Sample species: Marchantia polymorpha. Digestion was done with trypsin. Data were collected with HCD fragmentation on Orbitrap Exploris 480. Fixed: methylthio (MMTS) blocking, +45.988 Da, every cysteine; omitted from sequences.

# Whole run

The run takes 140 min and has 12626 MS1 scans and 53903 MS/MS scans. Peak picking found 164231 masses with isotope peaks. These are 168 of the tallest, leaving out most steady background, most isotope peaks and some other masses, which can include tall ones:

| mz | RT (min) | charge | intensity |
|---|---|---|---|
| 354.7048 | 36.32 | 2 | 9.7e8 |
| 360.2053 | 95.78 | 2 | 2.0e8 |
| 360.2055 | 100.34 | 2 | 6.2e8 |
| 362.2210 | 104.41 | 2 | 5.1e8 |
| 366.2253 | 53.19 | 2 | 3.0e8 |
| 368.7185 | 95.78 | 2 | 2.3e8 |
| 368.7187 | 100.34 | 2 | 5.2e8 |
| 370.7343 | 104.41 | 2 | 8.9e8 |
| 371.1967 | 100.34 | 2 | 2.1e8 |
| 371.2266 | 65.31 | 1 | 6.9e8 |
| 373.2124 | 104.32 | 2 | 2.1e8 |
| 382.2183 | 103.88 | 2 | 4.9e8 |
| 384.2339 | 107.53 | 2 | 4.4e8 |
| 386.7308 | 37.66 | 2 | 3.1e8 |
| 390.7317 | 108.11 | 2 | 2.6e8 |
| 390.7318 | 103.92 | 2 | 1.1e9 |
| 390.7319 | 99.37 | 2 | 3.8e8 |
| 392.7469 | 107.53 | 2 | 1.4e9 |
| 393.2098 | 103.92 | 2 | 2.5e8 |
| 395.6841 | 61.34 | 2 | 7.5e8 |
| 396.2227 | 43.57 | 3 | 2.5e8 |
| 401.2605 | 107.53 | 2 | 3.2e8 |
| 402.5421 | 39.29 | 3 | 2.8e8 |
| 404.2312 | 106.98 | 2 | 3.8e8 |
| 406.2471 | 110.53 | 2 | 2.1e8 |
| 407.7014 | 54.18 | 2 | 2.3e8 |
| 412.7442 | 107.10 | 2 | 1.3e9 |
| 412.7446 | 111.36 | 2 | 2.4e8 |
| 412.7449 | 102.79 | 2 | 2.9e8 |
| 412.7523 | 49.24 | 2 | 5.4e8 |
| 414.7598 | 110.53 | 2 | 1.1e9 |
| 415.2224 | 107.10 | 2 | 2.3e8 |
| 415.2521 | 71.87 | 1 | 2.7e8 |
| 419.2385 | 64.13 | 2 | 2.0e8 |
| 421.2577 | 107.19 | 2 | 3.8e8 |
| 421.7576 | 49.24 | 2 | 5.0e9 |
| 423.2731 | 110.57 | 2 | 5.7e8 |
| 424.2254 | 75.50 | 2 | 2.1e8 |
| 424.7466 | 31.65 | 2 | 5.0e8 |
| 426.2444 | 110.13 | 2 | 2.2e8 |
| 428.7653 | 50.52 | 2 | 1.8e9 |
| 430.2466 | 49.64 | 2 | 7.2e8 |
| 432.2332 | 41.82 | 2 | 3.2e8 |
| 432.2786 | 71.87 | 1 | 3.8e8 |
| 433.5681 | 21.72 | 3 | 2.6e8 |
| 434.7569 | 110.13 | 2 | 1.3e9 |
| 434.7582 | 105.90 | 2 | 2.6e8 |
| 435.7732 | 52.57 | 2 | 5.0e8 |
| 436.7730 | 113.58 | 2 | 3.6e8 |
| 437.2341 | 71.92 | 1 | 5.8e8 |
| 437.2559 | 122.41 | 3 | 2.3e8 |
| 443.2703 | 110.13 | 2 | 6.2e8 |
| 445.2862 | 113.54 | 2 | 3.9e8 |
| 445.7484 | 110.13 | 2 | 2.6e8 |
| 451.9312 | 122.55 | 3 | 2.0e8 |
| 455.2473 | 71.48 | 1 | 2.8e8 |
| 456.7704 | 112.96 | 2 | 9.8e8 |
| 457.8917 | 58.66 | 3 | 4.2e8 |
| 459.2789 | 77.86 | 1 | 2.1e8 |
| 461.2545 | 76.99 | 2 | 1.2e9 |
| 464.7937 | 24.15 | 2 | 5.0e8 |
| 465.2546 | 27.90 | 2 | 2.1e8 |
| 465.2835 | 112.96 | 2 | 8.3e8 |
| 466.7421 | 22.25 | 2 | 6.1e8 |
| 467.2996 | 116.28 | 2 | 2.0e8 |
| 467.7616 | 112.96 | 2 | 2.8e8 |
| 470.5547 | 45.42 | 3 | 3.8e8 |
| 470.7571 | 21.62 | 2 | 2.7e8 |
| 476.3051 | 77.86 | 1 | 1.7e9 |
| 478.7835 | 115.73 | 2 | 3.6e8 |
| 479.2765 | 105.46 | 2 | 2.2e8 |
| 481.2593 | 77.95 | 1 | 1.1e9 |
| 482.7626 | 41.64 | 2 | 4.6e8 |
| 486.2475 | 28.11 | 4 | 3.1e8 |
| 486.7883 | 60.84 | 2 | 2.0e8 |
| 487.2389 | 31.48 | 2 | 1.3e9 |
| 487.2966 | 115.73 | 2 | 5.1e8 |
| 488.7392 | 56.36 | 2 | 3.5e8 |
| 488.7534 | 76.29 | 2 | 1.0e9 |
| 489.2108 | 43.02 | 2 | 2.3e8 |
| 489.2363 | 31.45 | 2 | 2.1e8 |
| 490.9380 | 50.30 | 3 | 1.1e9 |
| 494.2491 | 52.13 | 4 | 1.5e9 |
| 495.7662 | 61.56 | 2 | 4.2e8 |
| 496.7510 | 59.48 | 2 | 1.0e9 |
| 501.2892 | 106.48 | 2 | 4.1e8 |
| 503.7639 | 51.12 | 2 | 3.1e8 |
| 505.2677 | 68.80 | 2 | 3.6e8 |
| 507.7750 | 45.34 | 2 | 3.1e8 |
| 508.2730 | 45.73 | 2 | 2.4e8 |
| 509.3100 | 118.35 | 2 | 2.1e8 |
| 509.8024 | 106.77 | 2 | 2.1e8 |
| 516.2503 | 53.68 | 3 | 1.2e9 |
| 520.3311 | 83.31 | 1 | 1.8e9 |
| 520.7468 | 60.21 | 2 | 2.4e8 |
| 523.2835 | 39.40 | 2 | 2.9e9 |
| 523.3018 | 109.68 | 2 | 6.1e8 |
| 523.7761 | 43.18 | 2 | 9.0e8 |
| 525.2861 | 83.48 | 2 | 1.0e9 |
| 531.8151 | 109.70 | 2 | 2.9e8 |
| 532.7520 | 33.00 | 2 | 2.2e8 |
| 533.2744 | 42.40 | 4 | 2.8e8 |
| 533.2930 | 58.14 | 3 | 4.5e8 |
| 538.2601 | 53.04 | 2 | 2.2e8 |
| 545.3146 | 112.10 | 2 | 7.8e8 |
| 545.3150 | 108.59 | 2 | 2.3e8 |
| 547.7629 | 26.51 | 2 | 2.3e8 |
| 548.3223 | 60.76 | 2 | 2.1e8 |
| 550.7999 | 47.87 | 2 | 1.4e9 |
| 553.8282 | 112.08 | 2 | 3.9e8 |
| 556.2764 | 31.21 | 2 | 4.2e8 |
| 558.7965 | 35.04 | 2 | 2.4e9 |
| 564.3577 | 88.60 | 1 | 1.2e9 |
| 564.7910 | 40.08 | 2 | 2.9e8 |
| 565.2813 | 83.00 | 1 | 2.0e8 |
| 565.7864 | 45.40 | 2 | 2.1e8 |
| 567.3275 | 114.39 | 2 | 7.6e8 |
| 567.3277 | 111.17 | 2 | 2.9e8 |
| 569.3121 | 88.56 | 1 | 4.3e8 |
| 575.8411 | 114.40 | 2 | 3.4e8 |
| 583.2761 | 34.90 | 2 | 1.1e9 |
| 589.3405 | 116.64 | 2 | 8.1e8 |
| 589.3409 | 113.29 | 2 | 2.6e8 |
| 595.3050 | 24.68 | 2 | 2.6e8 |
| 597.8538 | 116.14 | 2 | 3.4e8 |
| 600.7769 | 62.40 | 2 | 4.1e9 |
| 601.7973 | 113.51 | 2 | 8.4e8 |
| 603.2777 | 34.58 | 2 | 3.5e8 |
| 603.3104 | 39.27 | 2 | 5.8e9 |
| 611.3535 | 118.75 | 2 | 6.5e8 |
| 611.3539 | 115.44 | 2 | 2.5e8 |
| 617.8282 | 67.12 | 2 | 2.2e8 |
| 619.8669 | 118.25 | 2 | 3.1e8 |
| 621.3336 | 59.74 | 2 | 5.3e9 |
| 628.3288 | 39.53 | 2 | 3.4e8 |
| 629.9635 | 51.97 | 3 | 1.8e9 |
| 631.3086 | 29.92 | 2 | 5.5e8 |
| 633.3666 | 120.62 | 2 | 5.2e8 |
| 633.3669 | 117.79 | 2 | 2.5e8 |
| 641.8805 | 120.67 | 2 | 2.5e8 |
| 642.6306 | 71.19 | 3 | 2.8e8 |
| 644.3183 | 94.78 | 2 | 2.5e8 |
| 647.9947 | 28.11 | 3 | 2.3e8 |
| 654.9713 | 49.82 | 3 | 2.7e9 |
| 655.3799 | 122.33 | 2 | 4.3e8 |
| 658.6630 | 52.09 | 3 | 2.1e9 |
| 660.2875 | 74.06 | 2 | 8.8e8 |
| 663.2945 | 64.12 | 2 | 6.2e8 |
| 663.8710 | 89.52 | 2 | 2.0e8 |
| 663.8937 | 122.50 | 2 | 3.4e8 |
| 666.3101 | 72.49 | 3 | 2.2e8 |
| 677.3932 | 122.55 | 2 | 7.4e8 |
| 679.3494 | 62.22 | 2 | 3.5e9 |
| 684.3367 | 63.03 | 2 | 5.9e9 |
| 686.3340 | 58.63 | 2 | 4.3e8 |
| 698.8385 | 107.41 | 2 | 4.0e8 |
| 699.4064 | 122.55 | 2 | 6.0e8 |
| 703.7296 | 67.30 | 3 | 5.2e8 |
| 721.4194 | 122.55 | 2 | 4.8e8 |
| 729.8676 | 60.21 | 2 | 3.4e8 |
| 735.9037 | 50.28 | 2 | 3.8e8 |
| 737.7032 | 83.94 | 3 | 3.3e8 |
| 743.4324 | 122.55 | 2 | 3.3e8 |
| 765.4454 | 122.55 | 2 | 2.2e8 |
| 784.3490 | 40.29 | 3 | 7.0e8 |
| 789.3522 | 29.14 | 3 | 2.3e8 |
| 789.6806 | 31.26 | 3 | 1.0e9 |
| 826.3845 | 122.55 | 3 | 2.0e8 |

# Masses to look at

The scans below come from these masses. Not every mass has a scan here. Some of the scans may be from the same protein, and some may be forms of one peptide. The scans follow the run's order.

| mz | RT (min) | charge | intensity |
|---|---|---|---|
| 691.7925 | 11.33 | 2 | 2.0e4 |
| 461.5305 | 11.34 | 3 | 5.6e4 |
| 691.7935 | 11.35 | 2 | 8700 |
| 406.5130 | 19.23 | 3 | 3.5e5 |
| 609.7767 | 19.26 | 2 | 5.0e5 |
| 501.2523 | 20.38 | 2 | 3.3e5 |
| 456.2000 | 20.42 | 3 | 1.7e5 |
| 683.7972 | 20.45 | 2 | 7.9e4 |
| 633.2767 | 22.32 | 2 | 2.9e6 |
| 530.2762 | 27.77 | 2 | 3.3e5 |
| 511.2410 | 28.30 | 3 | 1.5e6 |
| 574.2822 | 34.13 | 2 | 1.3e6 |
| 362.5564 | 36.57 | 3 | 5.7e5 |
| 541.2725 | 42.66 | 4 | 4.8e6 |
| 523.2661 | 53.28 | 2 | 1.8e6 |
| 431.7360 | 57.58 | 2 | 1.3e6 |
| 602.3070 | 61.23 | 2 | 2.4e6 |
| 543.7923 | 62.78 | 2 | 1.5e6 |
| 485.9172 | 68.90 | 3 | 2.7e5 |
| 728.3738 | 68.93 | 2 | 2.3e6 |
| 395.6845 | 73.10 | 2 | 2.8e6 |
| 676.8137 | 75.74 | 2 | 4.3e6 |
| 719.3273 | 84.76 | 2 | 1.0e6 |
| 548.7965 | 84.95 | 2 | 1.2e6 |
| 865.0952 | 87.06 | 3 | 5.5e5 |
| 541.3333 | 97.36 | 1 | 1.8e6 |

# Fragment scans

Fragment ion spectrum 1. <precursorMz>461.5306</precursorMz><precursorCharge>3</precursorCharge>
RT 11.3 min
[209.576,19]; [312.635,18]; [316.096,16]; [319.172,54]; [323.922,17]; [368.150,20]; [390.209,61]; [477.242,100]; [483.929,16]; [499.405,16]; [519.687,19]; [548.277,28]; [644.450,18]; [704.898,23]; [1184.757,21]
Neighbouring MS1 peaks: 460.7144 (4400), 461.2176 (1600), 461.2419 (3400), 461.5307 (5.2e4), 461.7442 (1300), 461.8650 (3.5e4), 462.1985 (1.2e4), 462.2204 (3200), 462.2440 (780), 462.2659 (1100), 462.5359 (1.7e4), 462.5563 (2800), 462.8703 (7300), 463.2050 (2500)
Explained peaks:
319.172: y3 +GSR
390.209: y4 +A
477.242: y5 +S
548.277: y6 +A
316.096: b3-H2O
Potential peptides:
1) EGM[Oxidation]KDEEASAGSR 0.90

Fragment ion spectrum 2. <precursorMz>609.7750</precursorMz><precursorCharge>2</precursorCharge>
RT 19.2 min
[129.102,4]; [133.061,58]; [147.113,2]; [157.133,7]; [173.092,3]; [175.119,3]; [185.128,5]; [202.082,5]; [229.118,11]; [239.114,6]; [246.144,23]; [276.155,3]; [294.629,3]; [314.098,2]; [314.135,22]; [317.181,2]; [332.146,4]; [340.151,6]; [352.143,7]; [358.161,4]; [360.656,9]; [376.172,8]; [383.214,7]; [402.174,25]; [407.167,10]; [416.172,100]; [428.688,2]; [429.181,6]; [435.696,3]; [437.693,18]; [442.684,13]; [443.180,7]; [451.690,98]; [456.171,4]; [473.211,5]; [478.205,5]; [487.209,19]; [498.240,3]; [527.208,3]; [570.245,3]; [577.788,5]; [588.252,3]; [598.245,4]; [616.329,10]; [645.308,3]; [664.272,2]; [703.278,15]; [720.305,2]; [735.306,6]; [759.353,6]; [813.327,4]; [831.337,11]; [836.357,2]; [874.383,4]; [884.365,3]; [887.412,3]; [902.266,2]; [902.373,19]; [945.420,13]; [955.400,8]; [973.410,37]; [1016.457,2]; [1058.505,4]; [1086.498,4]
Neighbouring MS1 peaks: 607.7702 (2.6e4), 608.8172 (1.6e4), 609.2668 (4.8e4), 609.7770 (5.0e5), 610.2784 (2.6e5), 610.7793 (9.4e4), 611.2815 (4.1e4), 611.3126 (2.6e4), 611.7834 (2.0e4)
Explained peaks:
175.119: y1 +R
383.214: y3 +HA
498.240: y4 +D
645.308: y5 +F
759.353: y6 +N
887.412: y7 +Q
1016.457: y8 +E
202.082: b2 +SN
435.696: y7-NH3++
314.098: b3-NH3
Potential peptides:
1) SNEQNFDHAR selected as M+1 0.85

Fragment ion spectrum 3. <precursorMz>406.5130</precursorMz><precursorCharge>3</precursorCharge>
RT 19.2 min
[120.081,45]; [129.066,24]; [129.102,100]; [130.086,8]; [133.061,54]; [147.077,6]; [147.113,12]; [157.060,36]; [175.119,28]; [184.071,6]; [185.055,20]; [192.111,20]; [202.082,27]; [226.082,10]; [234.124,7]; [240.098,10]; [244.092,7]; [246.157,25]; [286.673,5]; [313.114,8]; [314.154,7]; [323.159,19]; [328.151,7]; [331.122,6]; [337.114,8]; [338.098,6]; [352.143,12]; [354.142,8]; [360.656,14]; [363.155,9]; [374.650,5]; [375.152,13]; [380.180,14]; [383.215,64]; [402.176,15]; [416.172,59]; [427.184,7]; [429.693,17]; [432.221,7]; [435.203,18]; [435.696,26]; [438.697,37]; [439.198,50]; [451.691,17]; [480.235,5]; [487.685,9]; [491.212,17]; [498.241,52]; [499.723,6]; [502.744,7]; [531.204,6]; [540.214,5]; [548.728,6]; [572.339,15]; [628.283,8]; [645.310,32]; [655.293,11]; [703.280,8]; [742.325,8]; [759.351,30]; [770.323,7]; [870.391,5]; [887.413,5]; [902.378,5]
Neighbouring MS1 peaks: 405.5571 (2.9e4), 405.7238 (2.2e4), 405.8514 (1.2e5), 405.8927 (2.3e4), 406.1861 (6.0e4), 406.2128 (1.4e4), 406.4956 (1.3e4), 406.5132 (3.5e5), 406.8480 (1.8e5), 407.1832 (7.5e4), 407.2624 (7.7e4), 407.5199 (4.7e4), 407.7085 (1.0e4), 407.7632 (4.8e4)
Explained peaks:
175.119: y1 +R
246.157: y2 +A
383.215: y3 +H
192.111: y3++
498.241: y4 +D
645.310: y5 +F
323.159: y5++
759.351: y6 +N
380.180: y6++
887.413: y7 +Q
202.082: b2 +SN
331.122: b3 +E
480.235: y4-H2O
628.283: y5-NH3
314.154: y5-H2O++
742.325: y6-NH3
870.391: y7-NH3
435.203: y7-H2O++
435.696: y7-NH3++
499.723: y8-H2O++
184.071: b2-H2O
185.055: b2-NH3
313.114: b3-H2O
226.082: internal-NE-H2O
244.092: internal-NE
120.081: imm. F
Potential peptides:
1) SNEQNFDHAR 0.99

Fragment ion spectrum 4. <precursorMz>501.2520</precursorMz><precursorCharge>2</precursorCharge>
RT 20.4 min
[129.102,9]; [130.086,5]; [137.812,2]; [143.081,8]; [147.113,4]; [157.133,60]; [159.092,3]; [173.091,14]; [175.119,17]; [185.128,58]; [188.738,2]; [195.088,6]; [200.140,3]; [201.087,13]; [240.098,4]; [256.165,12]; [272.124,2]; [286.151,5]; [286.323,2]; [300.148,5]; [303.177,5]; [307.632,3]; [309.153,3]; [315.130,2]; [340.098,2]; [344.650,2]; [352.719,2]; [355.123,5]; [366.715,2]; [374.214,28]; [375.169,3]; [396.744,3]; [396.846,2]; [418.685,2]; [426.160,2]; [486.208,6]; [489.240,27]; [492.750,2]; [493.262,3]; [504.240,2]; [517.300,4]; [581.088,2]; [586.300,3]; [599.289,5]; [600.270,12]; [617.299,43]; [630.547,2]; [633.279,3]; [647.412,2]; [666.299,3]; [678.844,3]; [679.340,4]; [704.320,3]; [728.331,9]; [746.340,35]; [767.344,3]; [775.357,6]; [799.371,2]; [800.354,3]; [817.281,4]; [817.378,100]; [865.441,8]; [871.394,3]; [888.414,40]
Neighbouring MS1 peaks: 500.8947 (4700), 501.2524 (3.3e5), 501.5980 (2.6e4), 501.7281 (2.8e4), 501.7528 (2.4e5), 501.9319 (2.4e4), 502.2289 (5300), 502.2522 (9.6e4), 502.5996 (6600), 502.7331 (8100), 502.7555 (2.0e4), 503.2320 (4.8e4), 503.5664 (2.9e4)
Explained peaks:
175.119: y1 +R
303.177: y2 +Q
374.214: y3 +A
489.240: y4 +D
617.299: y5 +Q
309.153: y5++
746.340: y6 +E
817.378: y7 +A
888.414: y8 +A
185.128: b2 +LA
256.165: b3 +A
286.151: y2-NH3
599.289: y5-H2O
600.270: y5-NH3
300.148: y5-H2O++
728.331: y6-H2O
799.371: y7-H2O
800.354: y7-NH3
871.394: y8-NH3
157.133: a2
143.081: internal-AA
173.091: internal-AE-CO
201.087: internal-AE
272.124: internal-AAE
315.130: internal-QDA
Potential peptides:
1) LAAEQDAQR 0.99

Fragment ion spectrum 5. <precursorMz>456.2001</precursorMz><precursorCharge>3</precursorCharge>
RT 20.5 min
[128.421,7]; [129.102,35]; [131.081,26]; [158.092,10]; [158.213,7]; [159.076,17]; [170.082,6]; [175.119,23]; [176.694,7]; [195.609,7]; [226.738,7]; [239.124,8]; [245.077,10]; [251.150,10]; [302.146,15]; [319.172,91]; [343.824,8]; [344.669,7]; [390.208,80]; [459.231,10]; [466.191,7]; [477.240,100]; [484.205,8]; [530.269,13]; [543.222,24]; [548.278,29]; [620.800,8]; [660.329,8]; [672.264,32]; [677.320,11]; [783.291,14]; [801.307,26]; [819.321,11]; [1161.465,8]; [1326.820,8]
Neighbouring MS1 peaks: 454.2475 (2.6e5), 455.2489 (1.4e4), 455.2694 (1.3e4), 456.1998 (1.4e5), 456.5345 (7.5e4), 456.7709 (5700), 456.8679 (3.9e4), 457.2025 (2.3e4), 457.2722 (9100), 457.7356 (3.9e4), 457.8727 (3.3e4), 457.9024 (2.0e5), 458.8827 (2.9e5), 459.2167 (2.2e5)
Against scan 1, this peptide measures about 15.99 Da lighter. Shared peaks include scan 1's y3, y4, y5 and y6.
Explained peaks:
175.119: y1 +R
319.172: y3 +GS
390.208: y4 +A
195.609: y4++
477.240: y5 +S
239.124: y5++
548.278: y6 +A
677.320: y7 +E
819.321: b7
158.092: y1-NH3
302.146: y3-NH3
459.231: y5-H2O
530.269: y6-H2O
543.222: b5-H2O
672.264: b6-H2O
801.307: b7-H2O
159.076: a2
245.077: internal-DE
Potential peptides:
1) EGMKDEEASAGSR 0.99

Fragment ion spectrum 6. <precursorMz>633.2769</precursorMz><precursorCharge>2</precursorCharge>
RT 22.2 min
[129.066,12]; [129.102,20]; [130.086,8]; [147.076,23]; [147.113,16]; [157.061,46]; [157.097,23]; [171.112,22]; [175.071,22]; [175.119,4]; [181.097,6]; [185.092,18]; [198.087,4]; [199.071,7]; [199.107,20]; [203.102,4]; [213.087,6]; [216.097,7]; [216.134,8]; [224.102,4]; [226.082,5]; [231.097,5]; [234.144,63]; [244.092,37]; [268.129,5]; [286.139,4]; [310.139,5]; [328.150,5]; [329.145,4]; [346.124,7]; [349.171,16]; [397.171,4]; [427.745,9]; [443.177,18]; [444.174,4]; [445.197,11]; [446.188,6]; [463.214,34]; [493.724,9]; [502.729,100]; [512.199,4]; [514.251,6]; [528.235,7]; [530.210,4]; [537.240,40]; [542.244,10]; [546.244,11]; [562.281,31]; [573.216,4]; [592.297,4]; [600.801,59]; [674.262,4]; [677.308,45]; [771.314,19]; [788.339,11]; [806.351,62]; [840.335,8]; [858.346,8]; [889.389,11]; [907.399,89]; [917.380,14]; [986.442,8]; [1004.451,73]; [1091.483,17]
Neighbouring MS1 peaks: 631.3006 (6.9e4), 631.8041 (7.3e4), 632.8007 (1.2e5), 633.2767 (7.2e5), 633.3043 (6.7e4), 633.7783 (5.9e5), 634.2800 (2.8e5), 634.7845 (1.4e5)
Explained peaks:
147.113: y1 +K
234.144: y2 +S
349.171: y3 +D
463.214: y4 +N
562.281: y5 +V
677.308: y6 +D
806.351: y7 +E
907.399: y8 +T
1004.451: y9 +P
502.729: y9++
1091.483: y10 +S
546.244: y10++
175.071: b2 +SS
917.380: b9
129.102: y1-H2O
130.086: y1-NH3
216.134: y2-H2O
446.188: y4-NH3
788.339: y7-H2O
889.389: y8-H2O
986.442: y9-H2O
493.724: y9-H2O++
537.240: y10-H2O++
157.061: b2-H2O
244.092: b3-H2O
147.076: a2
157.097: internal-SP-CO
171.112: internal-PT-CO
181.097: internal-PT-H2O
185.092: internal-SP
199.107: internal-PT
203.102: internal-TE-CO
213.087: internal-TE-H2O
231.097: internal-TE
268.129: internal-SPT-H2O
286.139: internal-SPT
310.139: internal-PTE-H2O
328.150: internal-PTE
329.145: internal-DVN
346.124: internal-TED
443.177: internal-PTED
444.174: internal-DVND
542.244: internal-PTEDV
Potential peptides:
1) SSSPTEDVNDSK 0.99

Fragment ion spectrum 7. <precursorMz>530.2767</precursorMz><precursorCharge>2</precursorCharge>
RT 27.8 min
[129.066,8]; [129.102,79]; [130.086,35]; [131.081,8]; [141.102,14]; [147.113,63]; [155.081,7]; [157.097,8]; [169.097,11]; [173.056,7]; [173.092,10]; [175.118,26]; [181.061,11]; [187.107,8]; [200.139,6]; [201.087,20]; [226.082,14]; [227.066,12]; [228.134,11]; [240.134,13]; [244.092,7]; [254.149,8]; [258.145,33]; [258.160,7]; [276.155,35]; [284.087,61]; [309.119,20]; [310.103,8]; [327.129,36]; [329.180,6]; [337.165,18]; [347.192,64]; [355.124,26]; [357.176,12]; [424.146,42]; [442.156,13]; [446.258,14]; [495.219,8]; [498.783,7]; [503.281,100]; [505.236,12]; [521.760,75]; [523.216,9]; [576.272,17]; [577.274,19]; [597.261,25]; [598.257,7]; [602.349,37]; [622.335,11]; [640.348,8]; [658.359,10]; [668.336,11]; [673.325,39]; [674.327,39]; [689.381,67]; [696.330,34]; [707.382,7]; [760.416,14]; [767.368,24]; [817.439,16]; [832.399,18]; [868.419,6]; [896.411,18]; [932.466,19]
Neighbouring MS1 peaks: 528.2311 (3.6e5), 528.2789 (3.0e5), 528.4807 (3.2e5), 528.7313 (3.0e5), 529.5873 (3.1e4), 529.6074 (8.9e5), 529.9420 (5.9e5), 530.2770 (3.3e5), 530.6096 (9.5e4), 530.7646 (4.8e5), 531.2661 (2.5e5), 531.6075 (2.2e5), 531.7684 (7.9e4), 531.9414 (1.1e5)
Explained peaks:
147.113: y1 +K
276.155: y2 +E
347.192: y3 +A
446.258: y4 +V
503.281: y5 +G
602.349: y6 +V
689.381: y7 +S
760.416: y8 +A
817.439: y9 +G
129.102: y1-H2O
130.086: y1-NH3
258.145: y2-H2O
329.180: y3-H2O
226.082: b2-NH3
597.261: b7-NH3
696.330: b8-NH3
767.368: b9-NH3
896.411: b10-NH3
521.760: precursor-NH3++
129.066: internal-GA
157.097: internal-VG
169.097: internal-SV-H2O
173.092: internal-AE-CO
187.107: internal-SV
201.087: internal-AE
228.134: internal-GVA
357.176: internal-GVAE
Potential peptides:
1) QNGASVGVAEK 0.90

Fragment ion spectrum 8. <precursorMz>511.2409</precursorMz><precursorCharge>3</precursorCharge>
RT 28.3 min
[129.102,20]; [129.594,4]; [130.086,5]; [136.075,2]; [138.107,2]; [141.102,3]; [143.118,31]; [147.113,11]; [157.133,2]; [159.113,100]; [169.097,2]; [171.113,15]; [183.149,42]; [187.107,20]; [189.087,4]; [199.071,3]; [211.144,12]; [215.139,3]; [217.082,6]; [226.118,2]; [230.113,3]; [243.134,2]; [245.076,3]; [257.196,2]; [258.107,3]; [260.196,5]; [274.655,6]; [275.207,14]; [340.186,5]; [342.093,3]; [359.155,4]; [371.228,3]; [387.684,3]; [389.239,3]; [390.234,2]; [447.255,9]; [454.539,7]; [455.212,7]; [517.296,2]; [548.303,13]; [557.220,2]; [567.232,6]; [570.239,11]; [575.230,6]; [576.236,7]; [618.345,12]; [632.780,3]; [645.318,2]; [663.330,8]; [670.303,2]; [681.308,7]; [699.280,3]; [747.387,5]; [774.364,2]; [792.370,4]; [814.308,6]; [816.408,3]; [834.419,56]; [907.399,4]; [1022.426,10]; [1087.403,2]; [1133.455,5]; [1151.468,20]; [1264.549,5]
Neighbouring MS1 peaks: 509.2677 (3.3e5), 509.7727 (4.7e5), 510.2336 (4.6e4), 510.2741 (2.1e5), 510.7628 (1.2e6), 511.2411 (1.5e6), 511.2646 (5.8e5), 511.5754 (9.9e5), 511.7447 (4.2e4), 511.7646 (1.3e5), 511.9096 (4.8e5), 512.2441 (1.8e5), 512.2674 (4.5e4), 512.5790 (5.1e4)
Explained peaks:
147.113: y1 +K
275.207: y2 +K
138.107: y2++
390.234: y3 +D
447.255: y4 +G
548.303: y5 +T
274.655: y5++
663.330: y6 +D
792.370: y7 +E
907.399: y8 +D
1022.426: y9 +D
1151.468: y10 +E
576.236: y10++
1264.549: y11 +I
632.780: y11++
681.308: y12++ +P
454.539: y12+++
171.113: b2 +VA
129.102: y1-H2O
130.086: y1-NH3
257.196: y2-H2O
129.594: y2-NH3++
187.107: y3-NH3++
645.318: y6-H2O
774.364: y7-H2O
387.684: y7-H2O++
1133.455: y10-H2O
567.232: y10-H2O++
143.118: a2
340.186: internal-PIE
455.212: internal-PIED
570.239: internal-PIEDD
699.280: internal-PIEDDE
Potential peptides:
1) VAPIEDDEDTGDKK 0.99
Looks chimeric with: SVSETQELK, 2+, precursor 510.76. Ions: y2 260.196, y3 389.239, y4 517.296, y5 618.345, y6 747.387, y7 834.419

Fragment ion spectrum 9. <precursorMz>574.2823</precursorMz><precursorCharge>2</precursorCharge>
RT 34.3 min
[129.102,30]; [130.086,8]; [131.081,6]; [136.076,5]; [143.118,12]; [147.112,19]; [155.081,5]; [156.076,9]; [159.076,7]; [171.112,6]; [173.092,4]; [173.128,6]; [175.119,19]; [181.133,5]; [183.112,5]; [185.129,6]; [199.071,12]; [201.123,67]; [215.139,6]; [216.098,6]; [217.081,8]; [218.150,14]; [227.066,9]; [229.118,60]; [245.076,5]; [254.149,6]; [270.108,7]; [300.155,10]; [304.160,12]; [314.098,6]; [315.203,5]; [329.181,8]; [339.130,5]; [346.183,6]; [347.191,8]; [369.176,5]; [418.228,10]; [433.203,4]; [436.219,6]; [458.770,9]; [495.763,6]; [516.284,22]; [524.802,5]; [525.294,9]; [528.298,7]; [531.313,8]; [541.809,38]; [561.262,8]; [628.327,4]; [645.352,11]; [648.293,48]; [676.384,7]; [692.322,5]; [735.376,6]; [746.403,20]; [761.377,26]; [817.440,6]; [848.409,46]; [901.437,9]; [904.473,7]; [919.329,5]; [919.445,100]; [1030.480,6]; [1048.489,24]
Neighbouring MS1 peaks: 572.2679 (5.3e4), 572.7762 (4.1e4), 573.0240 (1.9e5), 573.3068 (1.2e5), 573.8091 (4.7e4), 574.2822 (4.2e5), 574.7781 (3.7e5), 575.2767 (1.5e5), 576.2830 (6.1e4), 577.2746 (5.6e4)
Explained peaks:
175.119: y1 +R
304.160: y2 +E
433.203: y3 +E
561.262: y4 +Q
648.293: y5 +S
761.377: y6 +L
848.409: y7 +S
919.445: y8 +A
1048.489: y9 +E
229.118: b2 +VE
300.155: b3 +A
901.437: y8-H2O
1030.480: y9-H2O
369.176: b4-H2O
201.123: a2
131.081: internal-AS-CO
159.076: internal-AS
216.098: internal-SQ
329.181: internal-LSQ
Potential peptides:
1) VEASLSQEER 0.99
Looks chimeric with: EDSATNLAEAK, 2+, precursor 574.77. Ions: y1 147.112, y2 218.150, b2 245.076, y3 347.191, y4 418.228, y5 531.313, y6 645.352, y7 746.403, y8 817.440, y9 904.473

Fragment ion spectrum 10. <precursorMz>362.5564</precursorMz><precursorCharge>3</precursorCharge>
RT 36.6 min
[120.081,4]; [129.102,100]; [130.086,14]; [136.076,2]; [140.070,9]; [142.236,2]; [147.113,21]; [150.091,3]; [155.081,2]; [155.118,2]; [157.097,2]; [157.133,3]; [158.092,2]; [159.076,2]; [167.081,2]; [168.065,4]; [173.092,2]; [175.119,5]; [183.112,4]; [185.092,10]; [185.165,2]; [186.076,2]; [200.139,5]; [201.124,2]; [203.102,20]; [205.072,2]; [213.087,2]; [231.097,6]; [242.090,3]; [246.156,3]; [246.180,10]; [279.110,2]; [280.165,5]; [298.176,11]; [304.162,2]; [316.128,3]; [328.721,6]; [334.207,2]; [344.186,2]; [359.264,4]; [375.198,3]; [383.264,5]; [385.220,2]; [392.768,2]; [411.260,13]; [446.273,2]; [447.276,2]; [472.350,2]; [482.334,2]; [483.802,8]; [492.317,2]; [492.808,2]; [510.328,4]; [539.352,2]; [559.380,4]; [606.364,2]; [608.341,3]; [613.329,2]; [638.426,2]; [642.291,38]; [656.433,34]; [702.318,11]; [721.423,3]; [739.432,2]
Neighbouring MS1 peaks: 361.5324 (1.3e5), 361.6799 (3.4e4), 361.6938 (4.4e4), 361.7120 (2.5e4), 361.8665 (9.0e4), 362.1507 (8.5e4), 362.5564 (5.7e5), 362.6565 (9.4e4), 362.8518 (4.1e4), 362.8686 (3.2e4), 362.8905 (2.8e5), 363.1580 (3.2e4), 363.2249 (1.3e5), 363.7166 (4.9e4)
Explained peaks:
147.113: y1 +K
246.180: y2 +V
359.264: y3 +L
472.350: y4 +L
559.380: y5 +S
656.433: y6 +P
328.721: y6++
392.768: y7++ +K
492.808: y9++ +EA
231.097: b2 +TE
129.102: y1-H2O
130.086: y1-NH3
638.426: y6-H2O
483.802: y9-H2O++
213.087: b2-H2O
203.102: a2
280.165: internal-PSL-H2O
298.176: internal-PSL
411.260: internal-PSLL
510.328: internal-PSLLV
Potential peptides:
1) TEAKPSLLVK 0.99

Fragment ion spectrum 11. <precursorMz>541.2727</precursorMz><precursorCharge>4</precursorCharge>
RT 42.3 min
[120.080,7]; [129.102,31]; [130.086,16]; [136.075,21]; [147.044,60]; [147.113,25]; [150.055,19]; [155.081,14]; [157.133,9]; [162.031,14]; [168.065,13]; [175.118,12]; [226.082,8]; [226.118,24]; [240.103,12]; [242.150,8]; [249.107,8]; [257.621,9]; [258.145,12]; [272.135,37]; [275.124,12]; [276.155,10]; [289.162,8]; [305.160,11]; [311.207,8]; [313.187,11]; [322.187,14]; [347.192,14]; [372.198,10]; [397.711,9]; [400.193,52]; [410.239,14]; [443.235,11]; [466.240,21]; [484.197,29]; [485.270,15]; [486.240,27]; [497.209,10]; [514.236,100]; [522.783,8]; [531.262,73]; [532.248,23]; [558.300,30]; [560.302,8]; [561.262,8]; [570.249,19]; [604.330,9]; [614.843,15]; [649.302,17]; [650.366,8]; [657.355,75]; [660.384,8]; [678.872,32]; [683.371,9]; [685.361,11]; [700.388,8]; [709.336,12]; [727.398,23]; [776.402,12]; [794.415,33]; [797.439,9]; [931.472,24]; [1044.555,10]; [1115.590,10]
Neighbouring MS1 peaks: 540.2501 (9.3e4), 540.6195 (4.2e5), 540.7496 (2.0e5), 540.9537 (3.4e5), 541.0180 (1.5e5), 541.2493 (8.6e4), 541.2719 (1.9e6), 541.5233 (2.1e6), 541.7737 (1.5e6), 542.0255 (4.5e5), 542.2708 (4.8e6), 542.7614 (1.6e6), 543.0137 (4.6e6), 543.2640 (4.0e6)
Explained peaks: none made
Potential peptides: no peptide assigned

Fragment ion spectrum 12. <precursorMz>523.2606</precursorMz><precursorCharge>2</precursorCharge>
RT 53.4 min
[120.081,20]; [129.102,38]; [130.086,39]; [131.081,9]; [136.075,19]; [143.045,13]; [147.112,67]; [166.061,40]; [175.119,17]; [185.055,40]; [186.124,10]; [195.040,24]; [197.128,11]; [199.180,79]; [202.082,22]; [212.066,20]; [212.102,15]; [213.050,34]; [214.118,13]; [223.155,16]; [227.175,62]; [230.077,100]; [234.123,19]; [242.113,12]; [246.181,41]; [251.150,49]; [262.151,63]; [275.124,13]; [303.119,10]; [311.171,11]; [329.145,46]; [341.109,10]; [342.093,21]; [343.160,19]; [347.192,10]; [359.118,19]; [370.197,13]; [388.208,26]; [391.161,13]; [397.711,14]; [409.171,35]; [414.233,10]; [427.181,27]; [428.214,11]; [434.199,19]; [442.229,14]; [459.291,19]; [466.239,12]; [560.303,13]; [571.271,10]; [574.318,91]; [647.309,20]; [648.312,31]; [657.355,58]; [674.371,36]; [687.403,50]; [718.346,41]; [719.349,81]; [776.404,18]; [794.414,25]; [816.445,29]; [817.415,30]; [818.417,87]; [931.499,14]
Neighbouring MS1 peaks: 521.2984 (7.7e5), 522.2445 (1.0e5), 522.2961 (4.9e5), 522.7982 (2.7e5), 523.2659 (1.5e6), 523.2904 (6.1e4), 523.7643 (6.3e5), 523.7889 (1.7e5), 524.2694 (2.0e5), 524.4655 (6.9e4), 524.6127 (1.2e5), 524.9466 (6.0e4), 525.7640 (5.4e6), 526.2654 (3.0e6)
Explained peaks:
147.112: y1 +K
246.181: y2 +V
459.291: y4 +NV
574.318: y5 +D
687.403: y6 +I
816.445: y7 +E
230.077: b2 +DN
359.118: b3 +E
129.102: y1-H2O
130.086: y1-NH3
212.066: b2-H2O
213.050: b2-NH3
341.109: b3-H2O
342.093: b3-NH3
202.082: a2
329.145: internal-DNV
343.160: internal-IDN
428.214: internal-DNVV
442.229: internal-IDNV
Potential peptides:
1) DNEIDNVVK 0.99
Looks chimeric with: LLVANVGDSR, 2+, precursor 522.30. Ions: y1 175.119, b2 227.175, y2 262.151, y4 434.199, y6 647.309, y7 718.346, y8 817.415

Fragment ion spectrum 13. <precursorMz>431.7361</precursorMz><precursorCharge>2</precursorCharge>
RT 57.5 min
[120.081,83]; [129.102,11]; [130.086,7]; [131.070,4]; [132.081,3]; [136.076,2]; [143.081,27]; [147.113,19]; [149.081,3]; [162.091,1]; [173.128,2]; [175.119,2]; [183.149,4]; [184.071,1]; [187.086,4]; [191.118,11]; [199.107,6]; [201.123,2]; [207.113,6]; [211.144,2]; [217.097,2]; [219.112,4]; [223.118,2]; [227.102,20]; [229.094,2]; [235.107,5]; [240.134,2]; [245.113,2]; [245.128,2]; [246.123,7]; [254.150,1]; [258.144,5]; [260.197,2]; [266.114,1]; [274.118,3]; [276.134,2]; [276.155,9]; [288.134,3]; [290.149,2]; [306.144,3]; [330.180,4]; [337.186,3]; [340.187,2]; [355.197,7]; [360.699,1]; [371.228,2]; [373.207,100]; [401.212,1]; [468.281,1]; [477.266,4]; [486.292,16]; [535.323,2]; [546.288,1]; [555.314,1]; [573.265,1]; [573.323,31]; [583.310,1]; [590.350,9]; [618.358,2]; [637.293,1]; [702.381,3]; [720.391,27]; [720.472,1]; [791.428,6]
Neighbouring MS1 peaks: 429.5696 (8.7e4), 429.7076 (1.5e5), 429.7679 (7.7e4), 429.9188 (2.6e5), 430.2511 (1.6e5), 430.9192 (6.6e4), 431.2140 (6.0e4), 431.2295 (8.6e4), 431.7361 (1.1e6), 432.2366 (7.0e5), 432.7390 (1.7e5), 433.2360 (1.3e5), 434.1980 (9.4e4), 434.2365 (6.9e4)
Explained peaks:
147.113: y1 +K
276.155: y2 +E
373.207: y3 +P
486.292: y4 +L
573.323: y5 +S
720.391: y6 +F
360.699: y6++
791.428: y7 +A
143.081: b2 +AA
290.149: b3 +F
129.102: y1-H2O
130.086: y1-NH3
258.144: y2-H2O
355.197: y3-H2O
468.281: y4-H2O
555.314: y5-H2O
702.381: y6-H2O
173.128: internal-SL-CO
183.149: internal-LP-CO
191.118: internal-AF-CO
199.107: internal-PE-CO
201.123: internal-SL
207.113: internal-FS-CO
211.144: internal-LP
217.097: internal-FS-H2O
219.112: internal-AF
227.102: internal-PE
235.107: internal-FS
288.134: internal-AFS-H2O
306.144: internal-AFS
340.187: internal-LPE
120.081: imm. F
Potential peptides:
1) AAFSLPEK 0.99

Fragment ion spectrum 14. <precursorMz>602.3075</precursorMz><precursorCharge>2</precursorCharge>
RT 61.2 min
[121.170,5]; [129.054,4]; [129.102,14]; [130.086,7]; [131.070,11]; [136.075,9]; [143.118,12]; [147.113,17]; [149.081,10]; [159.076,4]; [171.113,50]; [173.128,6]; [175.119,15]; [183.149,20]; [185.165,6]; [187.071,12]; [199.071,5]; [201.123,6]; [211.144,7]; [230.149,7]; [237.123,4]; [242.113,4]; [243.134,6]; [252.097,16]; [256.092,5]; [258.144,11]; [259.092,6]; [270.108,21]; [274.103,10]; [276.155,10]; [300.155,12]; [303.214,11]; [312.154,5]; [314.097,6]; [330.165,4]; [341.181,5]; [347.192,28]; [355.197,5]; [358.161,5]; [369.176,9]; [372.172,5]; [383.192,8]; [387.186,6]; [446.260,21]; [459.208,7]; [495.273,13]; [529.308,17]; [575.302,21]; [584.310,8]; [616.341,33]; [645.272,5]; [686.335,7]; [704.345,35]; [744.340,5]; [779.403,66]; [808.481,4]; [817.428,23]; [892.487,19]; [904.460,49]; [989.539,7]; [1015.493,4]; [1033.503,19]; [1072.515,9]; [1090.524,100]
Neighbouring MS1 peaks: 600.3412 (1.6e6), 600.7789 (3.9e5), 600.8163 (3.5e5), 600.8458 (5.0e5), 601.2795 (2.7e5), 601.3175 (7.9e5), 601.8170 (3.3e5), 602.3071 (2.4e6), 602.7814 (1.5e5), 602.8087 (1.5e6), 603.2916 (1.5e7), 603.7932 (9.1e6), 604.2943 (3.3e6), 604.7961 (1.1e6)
Explained peaks:
147.113: y1 +K
276.155: y2 +E
347.192: y3 +A
446.260: y4 +V
575.302: y5 +E
704.345: y6 +E
817.428: y7 +L
904.460: y8 +S
1033.503: y9 +E
1090.524: y10 +G
171.113: b2 +IG
300.155: b3 +E
387.186: b4 +S
129.102: y1-H2O
130.086: y1-NH3
258.144: y2-H2O
330.165: y3-NH3
686.335: y6-H2O
1015.493: y9-H2O
1072.515: y10-H2O
369.176: b4-H2O
143.118: a2
159.076: internal-GE-CO
173.128: internal-SL-CO
187.071: internal-GE
201.123: internal-SL
243.134: internal-LE
256.092: internal-GES-H2O
259.092: internal-EE
274.103: internal-GES
358.161: internal-EEV
459.208: internal-ESLE
Potential peptides:
1) IGESLEEVAEK 0.99

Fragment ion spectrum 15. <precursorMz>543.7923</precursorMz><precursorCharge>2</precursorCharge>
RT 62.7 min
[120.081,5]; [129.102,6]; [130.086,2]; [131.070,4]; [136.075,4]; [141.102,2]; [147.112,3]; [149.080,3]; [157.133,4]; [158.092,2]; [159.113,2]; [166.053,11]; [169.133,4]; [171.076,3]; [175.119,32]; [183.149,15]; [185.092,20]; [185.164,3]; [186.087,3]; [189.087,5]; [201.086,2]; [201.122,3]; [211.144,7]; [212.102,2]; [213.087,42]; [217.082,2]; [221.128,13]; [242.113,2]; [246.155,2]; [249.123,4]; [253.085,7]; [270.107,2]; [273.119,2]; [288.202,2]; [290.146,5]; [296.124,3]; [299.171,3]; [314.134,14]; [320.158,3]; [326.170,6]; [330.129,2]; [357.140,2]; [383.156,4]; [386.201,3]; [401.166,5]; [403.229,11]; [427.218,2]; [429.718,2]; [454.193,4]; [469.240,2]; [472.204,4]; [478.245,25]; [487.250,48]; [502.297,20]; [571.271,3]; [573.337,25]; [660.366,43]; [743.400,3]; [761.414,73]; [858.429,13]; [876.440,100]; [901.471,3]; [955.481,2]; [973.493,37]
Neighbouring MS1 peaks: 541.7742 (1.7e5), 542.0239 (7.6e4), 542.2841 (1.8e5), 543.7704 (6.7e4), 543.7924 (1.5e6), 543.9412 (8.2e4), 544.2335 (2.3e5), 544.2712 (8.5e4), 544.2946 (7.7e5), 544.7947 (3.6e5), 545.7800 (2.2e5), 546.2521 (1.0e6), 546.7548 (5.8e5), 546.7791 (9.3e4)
Explained peaks:
175.119: y1 +R
290.146: y2 +D
403.229: y3 +L
502.297: y4 +V
573.337: y5 +A
660.366: y6 +S
761.414: y7 +T
876.440: y8 +D
973.493: y9 +P
487.250: y9++
211.144: b2 +LP
326.170: b3 +D
427.218: b4 +T
158.092: y1-NH3
273.119: y2-NH3
386.201: y3-NH3
743.400: y7-H2O
858.429: y8-H2O
429.718: y8-H2O++
955.481: y9-H2O
478.245: y9-H2O++
183.149: a2
171.076: internal-TS-H2O
185.092: internal-PD-CO
189.087: internal-TS
213.087: internal-PD
217.082: internal-DT
296.124: internal-PDT-H2O
314.134: internal-PDT
401.166: internal-PDTS
472.204: internal-PDTSA
571.271: internal-PDTSAV
Potential peptides:
1) LPDTSAVLDR 0.99

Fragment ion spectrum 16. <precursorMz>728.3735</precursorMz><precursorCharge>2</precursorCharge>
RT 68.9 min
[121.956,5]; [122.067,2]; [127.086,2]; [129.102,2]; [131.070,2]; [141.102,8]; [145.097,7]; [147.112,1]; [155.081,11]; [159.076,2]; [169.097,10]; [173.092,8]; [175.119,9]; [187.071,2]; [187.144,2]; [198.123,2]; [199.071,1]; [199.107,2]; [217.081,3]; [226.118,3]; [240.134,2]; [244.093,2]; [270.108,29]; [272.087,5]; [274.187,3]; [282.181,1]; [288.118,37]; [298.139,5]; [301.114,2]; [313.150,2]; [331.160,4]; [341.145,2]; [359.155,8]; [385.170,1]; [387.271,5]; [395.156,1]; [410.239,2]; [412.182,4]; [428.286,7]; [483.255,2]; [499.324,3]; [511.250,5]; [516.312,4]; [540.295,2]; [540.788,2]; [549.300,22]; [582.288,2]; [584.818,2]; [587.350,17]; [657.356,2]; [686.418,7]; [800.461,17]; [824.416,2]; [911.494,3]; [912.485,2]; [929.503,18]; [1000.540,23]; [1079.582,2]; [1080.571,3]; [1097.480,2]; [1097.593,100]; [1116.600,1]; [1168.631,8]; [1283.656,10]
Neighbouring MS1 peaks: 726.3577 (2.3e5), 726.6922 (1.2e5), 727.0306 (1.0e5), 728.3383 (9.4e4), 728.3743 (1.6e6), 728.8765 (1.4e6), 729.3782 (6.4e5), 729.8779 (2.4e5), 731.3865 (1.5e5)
Explained peaks:
175.119: y1 +R
274.187: y2 +V
387.271: y3 +I
516.312: y4 +E
587.350: y5 +A
686.418: y6 +V
800.461: y7 +N
929.503: y8 +E
1000.540: y9 +A
1097.593: y10 +P
549.300: y10++
1168.631: y11 +A
584.818: y11++
1283.656: y12 +D
173.092: b2 +AT
288.118: b3 +D
359.155: b4 +A
911.494: y8-H2O
912.485: y8-NH3
1079.582: y10-H2O
1080.571: y10-NH3
540.295: y10-H2O++
540.788: y10-NH3++
155.081: b2-H2O
270.108: b3-H2O
341.145: b4-H2O
145.097: a2
331.160: a4
141.102: internal-AP-CO
159.076: internal-DA-CO
169.097: internal-AP
187.071: internal-DA
199.071: internal-TD-H2O
217.081: internal-TD
240.134: internal-APA
244.093: internal-EN
298.139: internal-PAE
385.170: internal-TDAP
412.182: internal-PAEN
511.250: internal-PAENV
582.288: internal-PAENVA
Potential peptides:
1) ATDAPAENVAEIVR 0.99

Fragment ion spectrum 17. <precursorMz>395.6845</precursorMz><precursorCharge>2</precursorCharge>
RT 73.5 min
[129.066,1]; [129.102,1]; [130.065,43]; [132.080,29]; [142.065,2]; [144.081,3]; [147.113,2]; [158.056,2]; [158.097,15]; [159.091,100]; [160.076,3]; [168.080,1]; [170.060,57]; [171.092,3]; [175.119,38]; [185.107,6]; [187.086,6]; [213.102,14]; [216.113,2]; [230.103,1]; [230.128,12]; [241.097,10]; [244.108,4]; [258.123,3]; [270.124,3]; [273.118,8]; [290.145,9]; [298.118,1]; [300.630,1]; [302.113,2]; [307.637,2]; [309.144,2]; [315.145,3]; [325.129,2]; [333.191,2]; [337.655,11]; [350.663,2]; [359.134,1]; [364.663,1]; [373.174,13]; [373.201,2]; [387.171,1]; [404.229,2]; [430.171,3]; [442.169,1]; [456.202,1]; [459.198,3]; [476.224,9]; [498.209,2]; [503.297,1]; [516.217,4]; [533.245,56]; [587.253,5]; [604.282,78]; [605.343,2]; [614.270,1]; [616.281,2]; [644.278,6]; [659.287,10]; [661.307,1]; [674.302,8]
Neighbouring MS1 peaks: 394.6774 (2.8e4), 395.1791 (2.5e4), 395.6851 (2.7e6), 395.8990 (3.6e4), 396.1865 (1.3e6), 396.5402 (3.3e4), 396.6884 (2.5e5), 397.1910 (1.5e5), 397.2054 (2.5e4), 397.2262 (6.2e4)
Explained peaks: none made
Potential peptides: no confident match

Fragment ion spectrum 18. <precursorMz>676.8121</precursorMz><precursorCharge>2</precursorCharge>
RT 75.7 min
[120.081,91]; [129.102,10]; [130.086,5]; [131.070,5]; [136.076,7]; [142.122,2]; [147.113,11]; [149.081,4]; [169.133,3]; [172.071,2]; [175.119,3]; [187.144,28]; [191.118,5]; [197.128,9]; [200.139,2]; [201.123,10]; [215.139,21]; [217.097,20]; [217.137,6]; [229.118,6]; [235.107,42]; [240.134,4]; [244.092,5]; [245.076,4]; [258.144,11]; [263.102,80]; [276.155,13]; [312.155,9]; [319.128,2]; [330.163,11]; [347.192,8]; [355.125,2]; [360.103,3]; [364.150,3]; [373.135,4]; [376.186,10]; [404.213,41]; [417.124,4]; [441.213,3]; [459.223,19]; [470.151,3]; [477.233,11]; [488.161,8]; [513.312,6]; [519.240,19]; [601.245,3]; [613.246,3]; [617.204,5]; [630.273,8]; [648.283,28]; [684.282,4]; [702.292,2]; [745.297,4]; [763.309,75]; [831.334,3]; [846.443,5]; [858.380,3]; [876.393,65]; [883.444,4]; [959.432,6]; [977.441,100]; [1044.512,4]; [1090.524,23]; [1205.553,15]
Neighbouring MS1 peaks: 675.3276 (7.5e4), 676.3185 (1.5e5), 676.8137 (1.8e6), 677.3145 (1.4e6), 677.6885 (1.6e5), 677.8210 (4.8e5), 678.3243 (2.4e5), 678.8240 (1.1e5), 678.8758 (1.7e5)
Explained peaks:
147.113: y1 +K
276.155: y2 +E
347.192: y3 +A
404.213: y4 +G
519.240: y5 +D
648.283: y6 +E
763.309: y7 +D
876.393: y8 +I
977.441: y9 +T
1090.524: y10 +I
1205.553: y11 +D
263.102: b2 +FD
376.186: b3 +I
477.233: b4 +T
129.102: y1-H2O
130.086: y1-NH3
258.144: y2-H2O
330.163: y3-NH3
630.273: y6-H2O
745.297: y7-H2O
858.380: y8-H2O
959.432: y9-H2O
459.223: b4-H2O
235.107: a2
187.144: internal-IT-CO
197.128: internal-IT-H2O
201.123: internal-DI-CO
215.139: internal-IT
229.118: internal-DI
244.092: internal-DGA
245.076: internal-DE
360.103: internal-DED
373.135: internal-EDGA
417.124: internal-DEDG
120.081: imm. F
Potential peptides:
1) FDITIDEDGAEK 0.99

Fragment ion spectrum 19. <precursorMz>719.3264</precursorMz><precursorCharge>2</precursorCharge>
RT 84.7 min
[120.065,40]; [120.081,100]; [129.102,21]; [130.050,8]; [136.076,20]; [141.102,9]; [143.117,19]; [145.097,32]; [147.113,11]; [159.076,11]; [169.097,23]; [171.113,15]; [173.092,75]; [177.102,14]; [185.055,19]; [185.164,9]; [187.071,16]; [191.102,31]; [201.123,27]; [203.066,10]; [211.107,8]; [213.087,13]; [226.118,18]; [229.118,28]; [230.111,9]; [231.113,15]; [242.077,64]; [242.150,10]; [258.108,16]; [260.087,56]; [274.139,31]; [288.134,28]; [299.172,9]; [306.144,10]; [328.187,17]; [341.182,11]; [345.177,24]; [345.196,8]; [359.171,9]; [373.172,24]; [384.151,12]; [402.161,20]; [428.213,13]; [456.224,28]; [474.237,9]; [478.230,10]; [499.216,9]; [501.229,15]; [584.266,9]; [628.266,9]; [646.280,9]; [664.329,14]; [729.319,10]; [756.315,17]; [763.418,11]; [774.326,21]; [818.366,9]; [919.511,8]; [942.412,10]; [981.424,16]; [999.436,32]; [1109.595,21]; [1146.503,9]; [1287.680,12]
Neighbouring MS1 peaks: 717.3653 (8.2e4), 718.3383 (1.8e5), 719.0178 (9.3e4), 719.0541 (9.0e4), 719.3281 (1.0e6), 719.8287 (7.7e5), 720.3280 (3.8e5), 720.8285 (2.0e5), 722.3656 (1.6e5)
Explained peaks:
120.065: y1 +T
191.102: y2 +A
664.329: y7
203.066: b2 +DS
260.087: b3 +G
373.172: b4 +L
501.229: b5 +Q
774.326: b8 +TGD
942.412: b10 +PA
999.436: b11 +G
1146.503: b12 +F
173.092: y2-H2O
274.139: y3-H2O
478.230: y5-H2O
818.366: y9-H2O
185.055: b2-H2O
242.077: b3-H2O
584.266: b6-H2O
756.315: b8-H2O
981.424: b11-H2O
345.177: a4
141.102: internal-PA-CO
143.117: internal-GL-CO
159.076: internal-TG
169.097: internal-PA
171.113: internal-GL
213.087: internal-DP
226.118: internal-PAG
230.111: internal-QT
242.150: internal-LQ
288.134: internal-GFT-H2O
299.172: internal-GLQ
306.144: internal-GFT
402.161: internal-QTGD
474.237: internal-PAGFT
120.081: imm. F
Potential peptides:
1) DSGLQTGDPAGFTAT 0.99

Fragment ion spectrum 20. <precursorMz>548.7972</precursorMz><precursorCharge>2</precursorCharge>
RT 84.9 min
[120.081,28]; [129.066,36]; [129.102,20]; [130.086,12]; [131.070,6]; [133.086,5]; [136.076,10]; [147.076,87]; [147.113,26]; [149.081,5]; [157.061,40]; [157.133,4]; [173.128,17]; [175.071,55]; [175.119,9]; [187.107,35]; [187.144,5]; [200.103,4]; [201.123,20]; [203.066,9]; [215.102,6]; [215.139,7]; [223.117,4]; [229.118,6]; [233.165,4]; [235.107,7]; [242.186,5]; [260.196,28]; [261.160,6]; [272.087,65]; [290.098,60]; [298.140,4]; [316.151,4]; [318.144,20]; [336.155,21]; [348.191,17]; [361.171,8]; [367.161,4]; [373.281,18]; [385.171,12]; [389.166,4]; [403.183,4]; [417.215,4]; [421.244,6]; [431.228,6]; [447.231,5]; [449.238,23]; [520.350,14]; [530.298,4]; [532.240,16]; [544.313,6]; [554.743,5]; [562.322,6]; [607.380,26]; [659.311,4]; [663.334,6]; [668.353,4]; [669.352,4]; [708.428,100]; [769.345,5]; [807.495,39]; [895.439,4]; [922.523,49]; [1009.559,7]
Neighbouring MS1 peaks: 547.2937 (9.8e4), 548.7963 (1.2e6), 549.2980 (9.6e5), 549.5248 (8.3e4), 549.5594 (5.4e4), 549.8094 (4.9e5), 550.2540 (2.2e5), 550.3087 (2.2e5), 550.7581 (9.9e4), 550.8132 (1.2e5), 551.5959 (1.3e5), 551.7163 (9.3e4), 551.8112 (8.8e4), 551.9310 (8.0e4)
Explained peaks:
147.113: y1 +K
260.196: y2 +L
373.281: y3 +L
520.350: y4 +F
607.380: y5 +S
708.428: y6 +T
807.495: y7 +V
922.523: y8 +D
1009.559: y9 +S
175.071: b2 +SS
290.098: b3 +D
389.166: b4 +V
129.102: y1-H2O
130.086: y1-NH3
242.186: y2-H2O
157.061: b2-H2O
272.087: b3-H2O
147.076: a2
361.171: a4
173.128: internal-VT-CO
187.107: internal-DV-CO
201.123: internal-VT
203.066: internal-SD
215.102: internal-DV
233.165: internal-FL-CO
235.107: internal-SF
261.160: internal-FL
298.140: internal-DVT-H2O
316.151: internal-DVT
318.144: internal-TSF-H2O
336.155: internal-TSF
348.191: internal-SFL
403.183: internal-SDVT
449.238: internal-TSFL
120.081: imm. F
Potential peptides:
1) SSDVTSFLLK 0.99

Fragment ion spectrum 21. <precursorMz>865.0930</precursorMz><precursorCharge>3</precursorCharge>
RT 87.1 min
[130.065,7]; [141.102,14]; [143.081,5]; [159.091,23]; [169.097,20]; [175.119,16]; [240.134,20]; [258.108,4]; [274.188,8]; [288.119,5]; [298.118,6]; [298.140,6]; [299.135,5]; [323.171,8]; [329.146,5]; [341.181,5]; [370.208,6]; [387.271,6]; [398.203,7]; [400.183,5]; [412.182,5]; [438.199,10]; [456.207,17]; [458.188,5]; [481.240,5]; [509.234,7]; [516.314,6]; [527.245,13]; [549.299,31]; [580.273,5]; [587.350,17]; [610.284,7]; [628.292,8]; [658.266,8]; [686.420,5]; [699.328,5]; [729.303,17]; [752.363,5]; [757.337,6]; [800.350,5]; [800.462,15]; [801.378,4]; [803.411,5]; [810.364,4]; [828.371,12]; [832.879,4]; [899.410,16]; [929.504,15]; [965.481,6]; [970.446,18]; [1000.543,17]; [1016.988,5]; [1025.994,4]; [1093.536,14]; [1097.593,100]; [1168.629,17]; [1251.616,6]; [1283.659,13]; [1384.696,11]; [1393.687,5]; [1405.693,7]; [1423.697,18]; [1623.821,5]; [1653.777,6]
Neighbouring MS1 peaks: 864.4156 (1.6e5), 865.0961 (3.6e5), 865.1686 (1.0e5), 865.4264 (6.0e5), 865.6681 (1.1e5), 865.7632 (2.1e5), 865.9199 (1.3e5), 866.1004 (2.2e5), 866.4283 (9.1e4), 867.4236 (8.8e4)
Compared with scan 16, this peptide measures about 1137.52 Da heavier. Recurring here: scan 16's y6, y7, y8, y9, y10, y10++, y11 and y12.
Explained peaks:
175.119: y1 +R
274.188: y2 +V
387.271: y3 +I
516.314: y4 +E
587.350: y5 +A
686.420: y6 +V
800.462: y7 +N
929.504: y8 +E
1000.543: y9 +A
1097.593: y10 +P
549.299: y10++
1168.629: y11 +A
1283.659: y12 +D
1384.696: y13 +T
1623.821: y16 +PAA
143.081: b2 +AA
329.146: b4 +EG
400.183: b5 +A
658.266: b7 +EE
729.303: b8 +A
828.371: b9 +V
899.410: b10 +A
970.446: b11 +A
803.411: y16-H2O++
810.364: b9-H2O
141.102: internal-AP-CO
169.097: internal-AP
240.134: internal-AAP
258.108: internal-AEG
288.119: internal-ATD
298.140: internal-PAE
341.181: internal-PAAT
412.182: internal-PAEN
456.207: internal-PAATD
527.245: internal-PAATDA
Potential peptides:
1) AAEGAEEAVAAPAATDAPAENVAEIVR 0.99

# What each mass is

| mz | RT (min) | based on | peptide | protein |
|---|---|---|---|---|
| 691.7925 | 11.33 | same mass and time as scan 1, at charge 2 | EGM[Oxidation]KDEEASAGSR | Letm1 RBD domain-containing protein (A0AAF6BMT4) |
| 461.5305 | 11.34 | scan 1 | EGM[Oxidation]KDEEASAGSR | Letm1 RBD domain-containing protein (A0AAF6BMT4) |
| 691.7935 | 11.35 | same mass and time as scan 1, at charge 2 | EGM[Oxidation]KDEEASAGSR | Letm1 RBD domain-containing protein (A0AAF6BMT4) |
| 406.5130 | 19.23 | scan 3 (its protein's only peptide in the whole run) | SNEQNFDHAR | Uncharacterized protein (A0A176WHV0) (rests on one peptide) |
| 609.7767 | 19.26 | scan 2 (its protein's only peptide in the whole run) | SNEQNFDHAR selected as M+1 | Uncharacterized protein (A0A176WHV0) (rests on one peptide) |
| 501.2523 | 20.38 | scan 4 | LAAEQDAQR | V-type proton ATPase subunit G (A0A176VVJ0) |
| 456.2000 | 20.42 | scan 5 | EGMKDEEASAGSR | Letm1 RBD domain-containing protein (A0AAF6BMT4) |
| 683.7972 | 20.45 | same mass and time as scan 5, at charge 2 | EGMKDEEASAGSR | Letm1 RBD domain-containing protein (A0AAF6BMT4) |
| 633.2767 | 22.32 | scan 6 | SSSPTEDVNDSK | Letm1 RBD domain-containing protein (A0AAF6BMT4) |
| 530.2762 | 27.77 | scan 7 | QNGASVGVAEK | aspartate kinase (A0A176WGT5) |
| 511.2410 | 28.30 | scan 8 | VAPIEDDEDTGDKK | Letm1 RBD domain-containing protein (A0AAF6BMT4) |
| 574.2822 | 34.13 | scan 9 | VEASLSQEER | Letm1 RBD domain-containing protein (A0AAF6BMT4) |
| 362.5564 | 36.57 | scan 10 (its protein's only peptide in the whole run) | TEAKPSLLVK | RNA helicase (A0A176WHC2) (rests on one peptide) |
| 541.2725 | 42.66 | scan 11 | unknown | - |
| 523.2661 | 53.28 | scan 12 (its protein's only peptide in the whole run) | DNEIDNVVK | Profilin (A0A2R6XIL1) (rests on one peptide) |
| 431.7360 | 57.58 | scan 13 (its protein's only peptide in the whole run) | AAFSLPEK | C3H1-type domain-containing protein (A0A176WE42) (rests on one peptide) |
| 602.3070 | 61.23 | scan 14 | IGESLEEVAEK | Letm1 RBD domain-containing protein (A0AAF6BMT4) |
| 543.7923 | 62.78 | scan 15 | LPDTSAVLDR | Letm1 RBD domain-containing protein (A0AAF6BMT4) |
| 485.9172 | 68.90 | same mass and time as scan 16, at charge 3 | ATDAPAENVAEIVR | Acyl carrier protein (A0A176VNJ3) |
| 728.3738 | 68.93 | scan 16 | ATDAPAENVAEIVR | Acyl carrier protein (A0A176VNJ3) |
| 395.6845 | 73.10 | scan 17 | unknown | - |
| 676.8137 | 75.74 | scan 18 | FDITIDEDGAEK | Acyl carrier protein (A0A176VNJ3) |
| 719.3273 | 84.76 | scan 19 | DSGLQTGDPAGFTAT | PSI-K (A0A176WEK5) |
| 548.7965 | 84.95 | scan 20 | SSDVTSFLLK | V-type proton ATPase subunit G (A0A176VVJ0) |
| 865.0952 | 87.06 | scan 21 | AAEGAEEAVAAPAATDAPAENVAEIVR | Acyl carrier protein (A0A176VNJ3) |
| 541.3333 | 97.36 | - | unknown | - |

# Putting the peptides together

- Scans 1, 5, 6, 8, 9, 14 and 15: 6 peptides of Letm1 RBD domain-containing protein (Mp_6g02540, A0AAF6BMT4). These scans cover residues 232-245, 325-345, 375-384, 798-810 and 835-846 of its 846 residues.
- Scans 4 and 20: 2 peptides of V-type proton ATPase subunit G (AXG93_1988s1240, A0A176VVJ0). These scans cover residues 11-19 and 91-100 of its 107 residues.
- Scans 16, 18 and 21: 3 peptides of Acyl carrier protein (AXG93_4697s1140, A0A176VNJ3). These scans cover residues 37-63 and 104-115 of its 134 residues.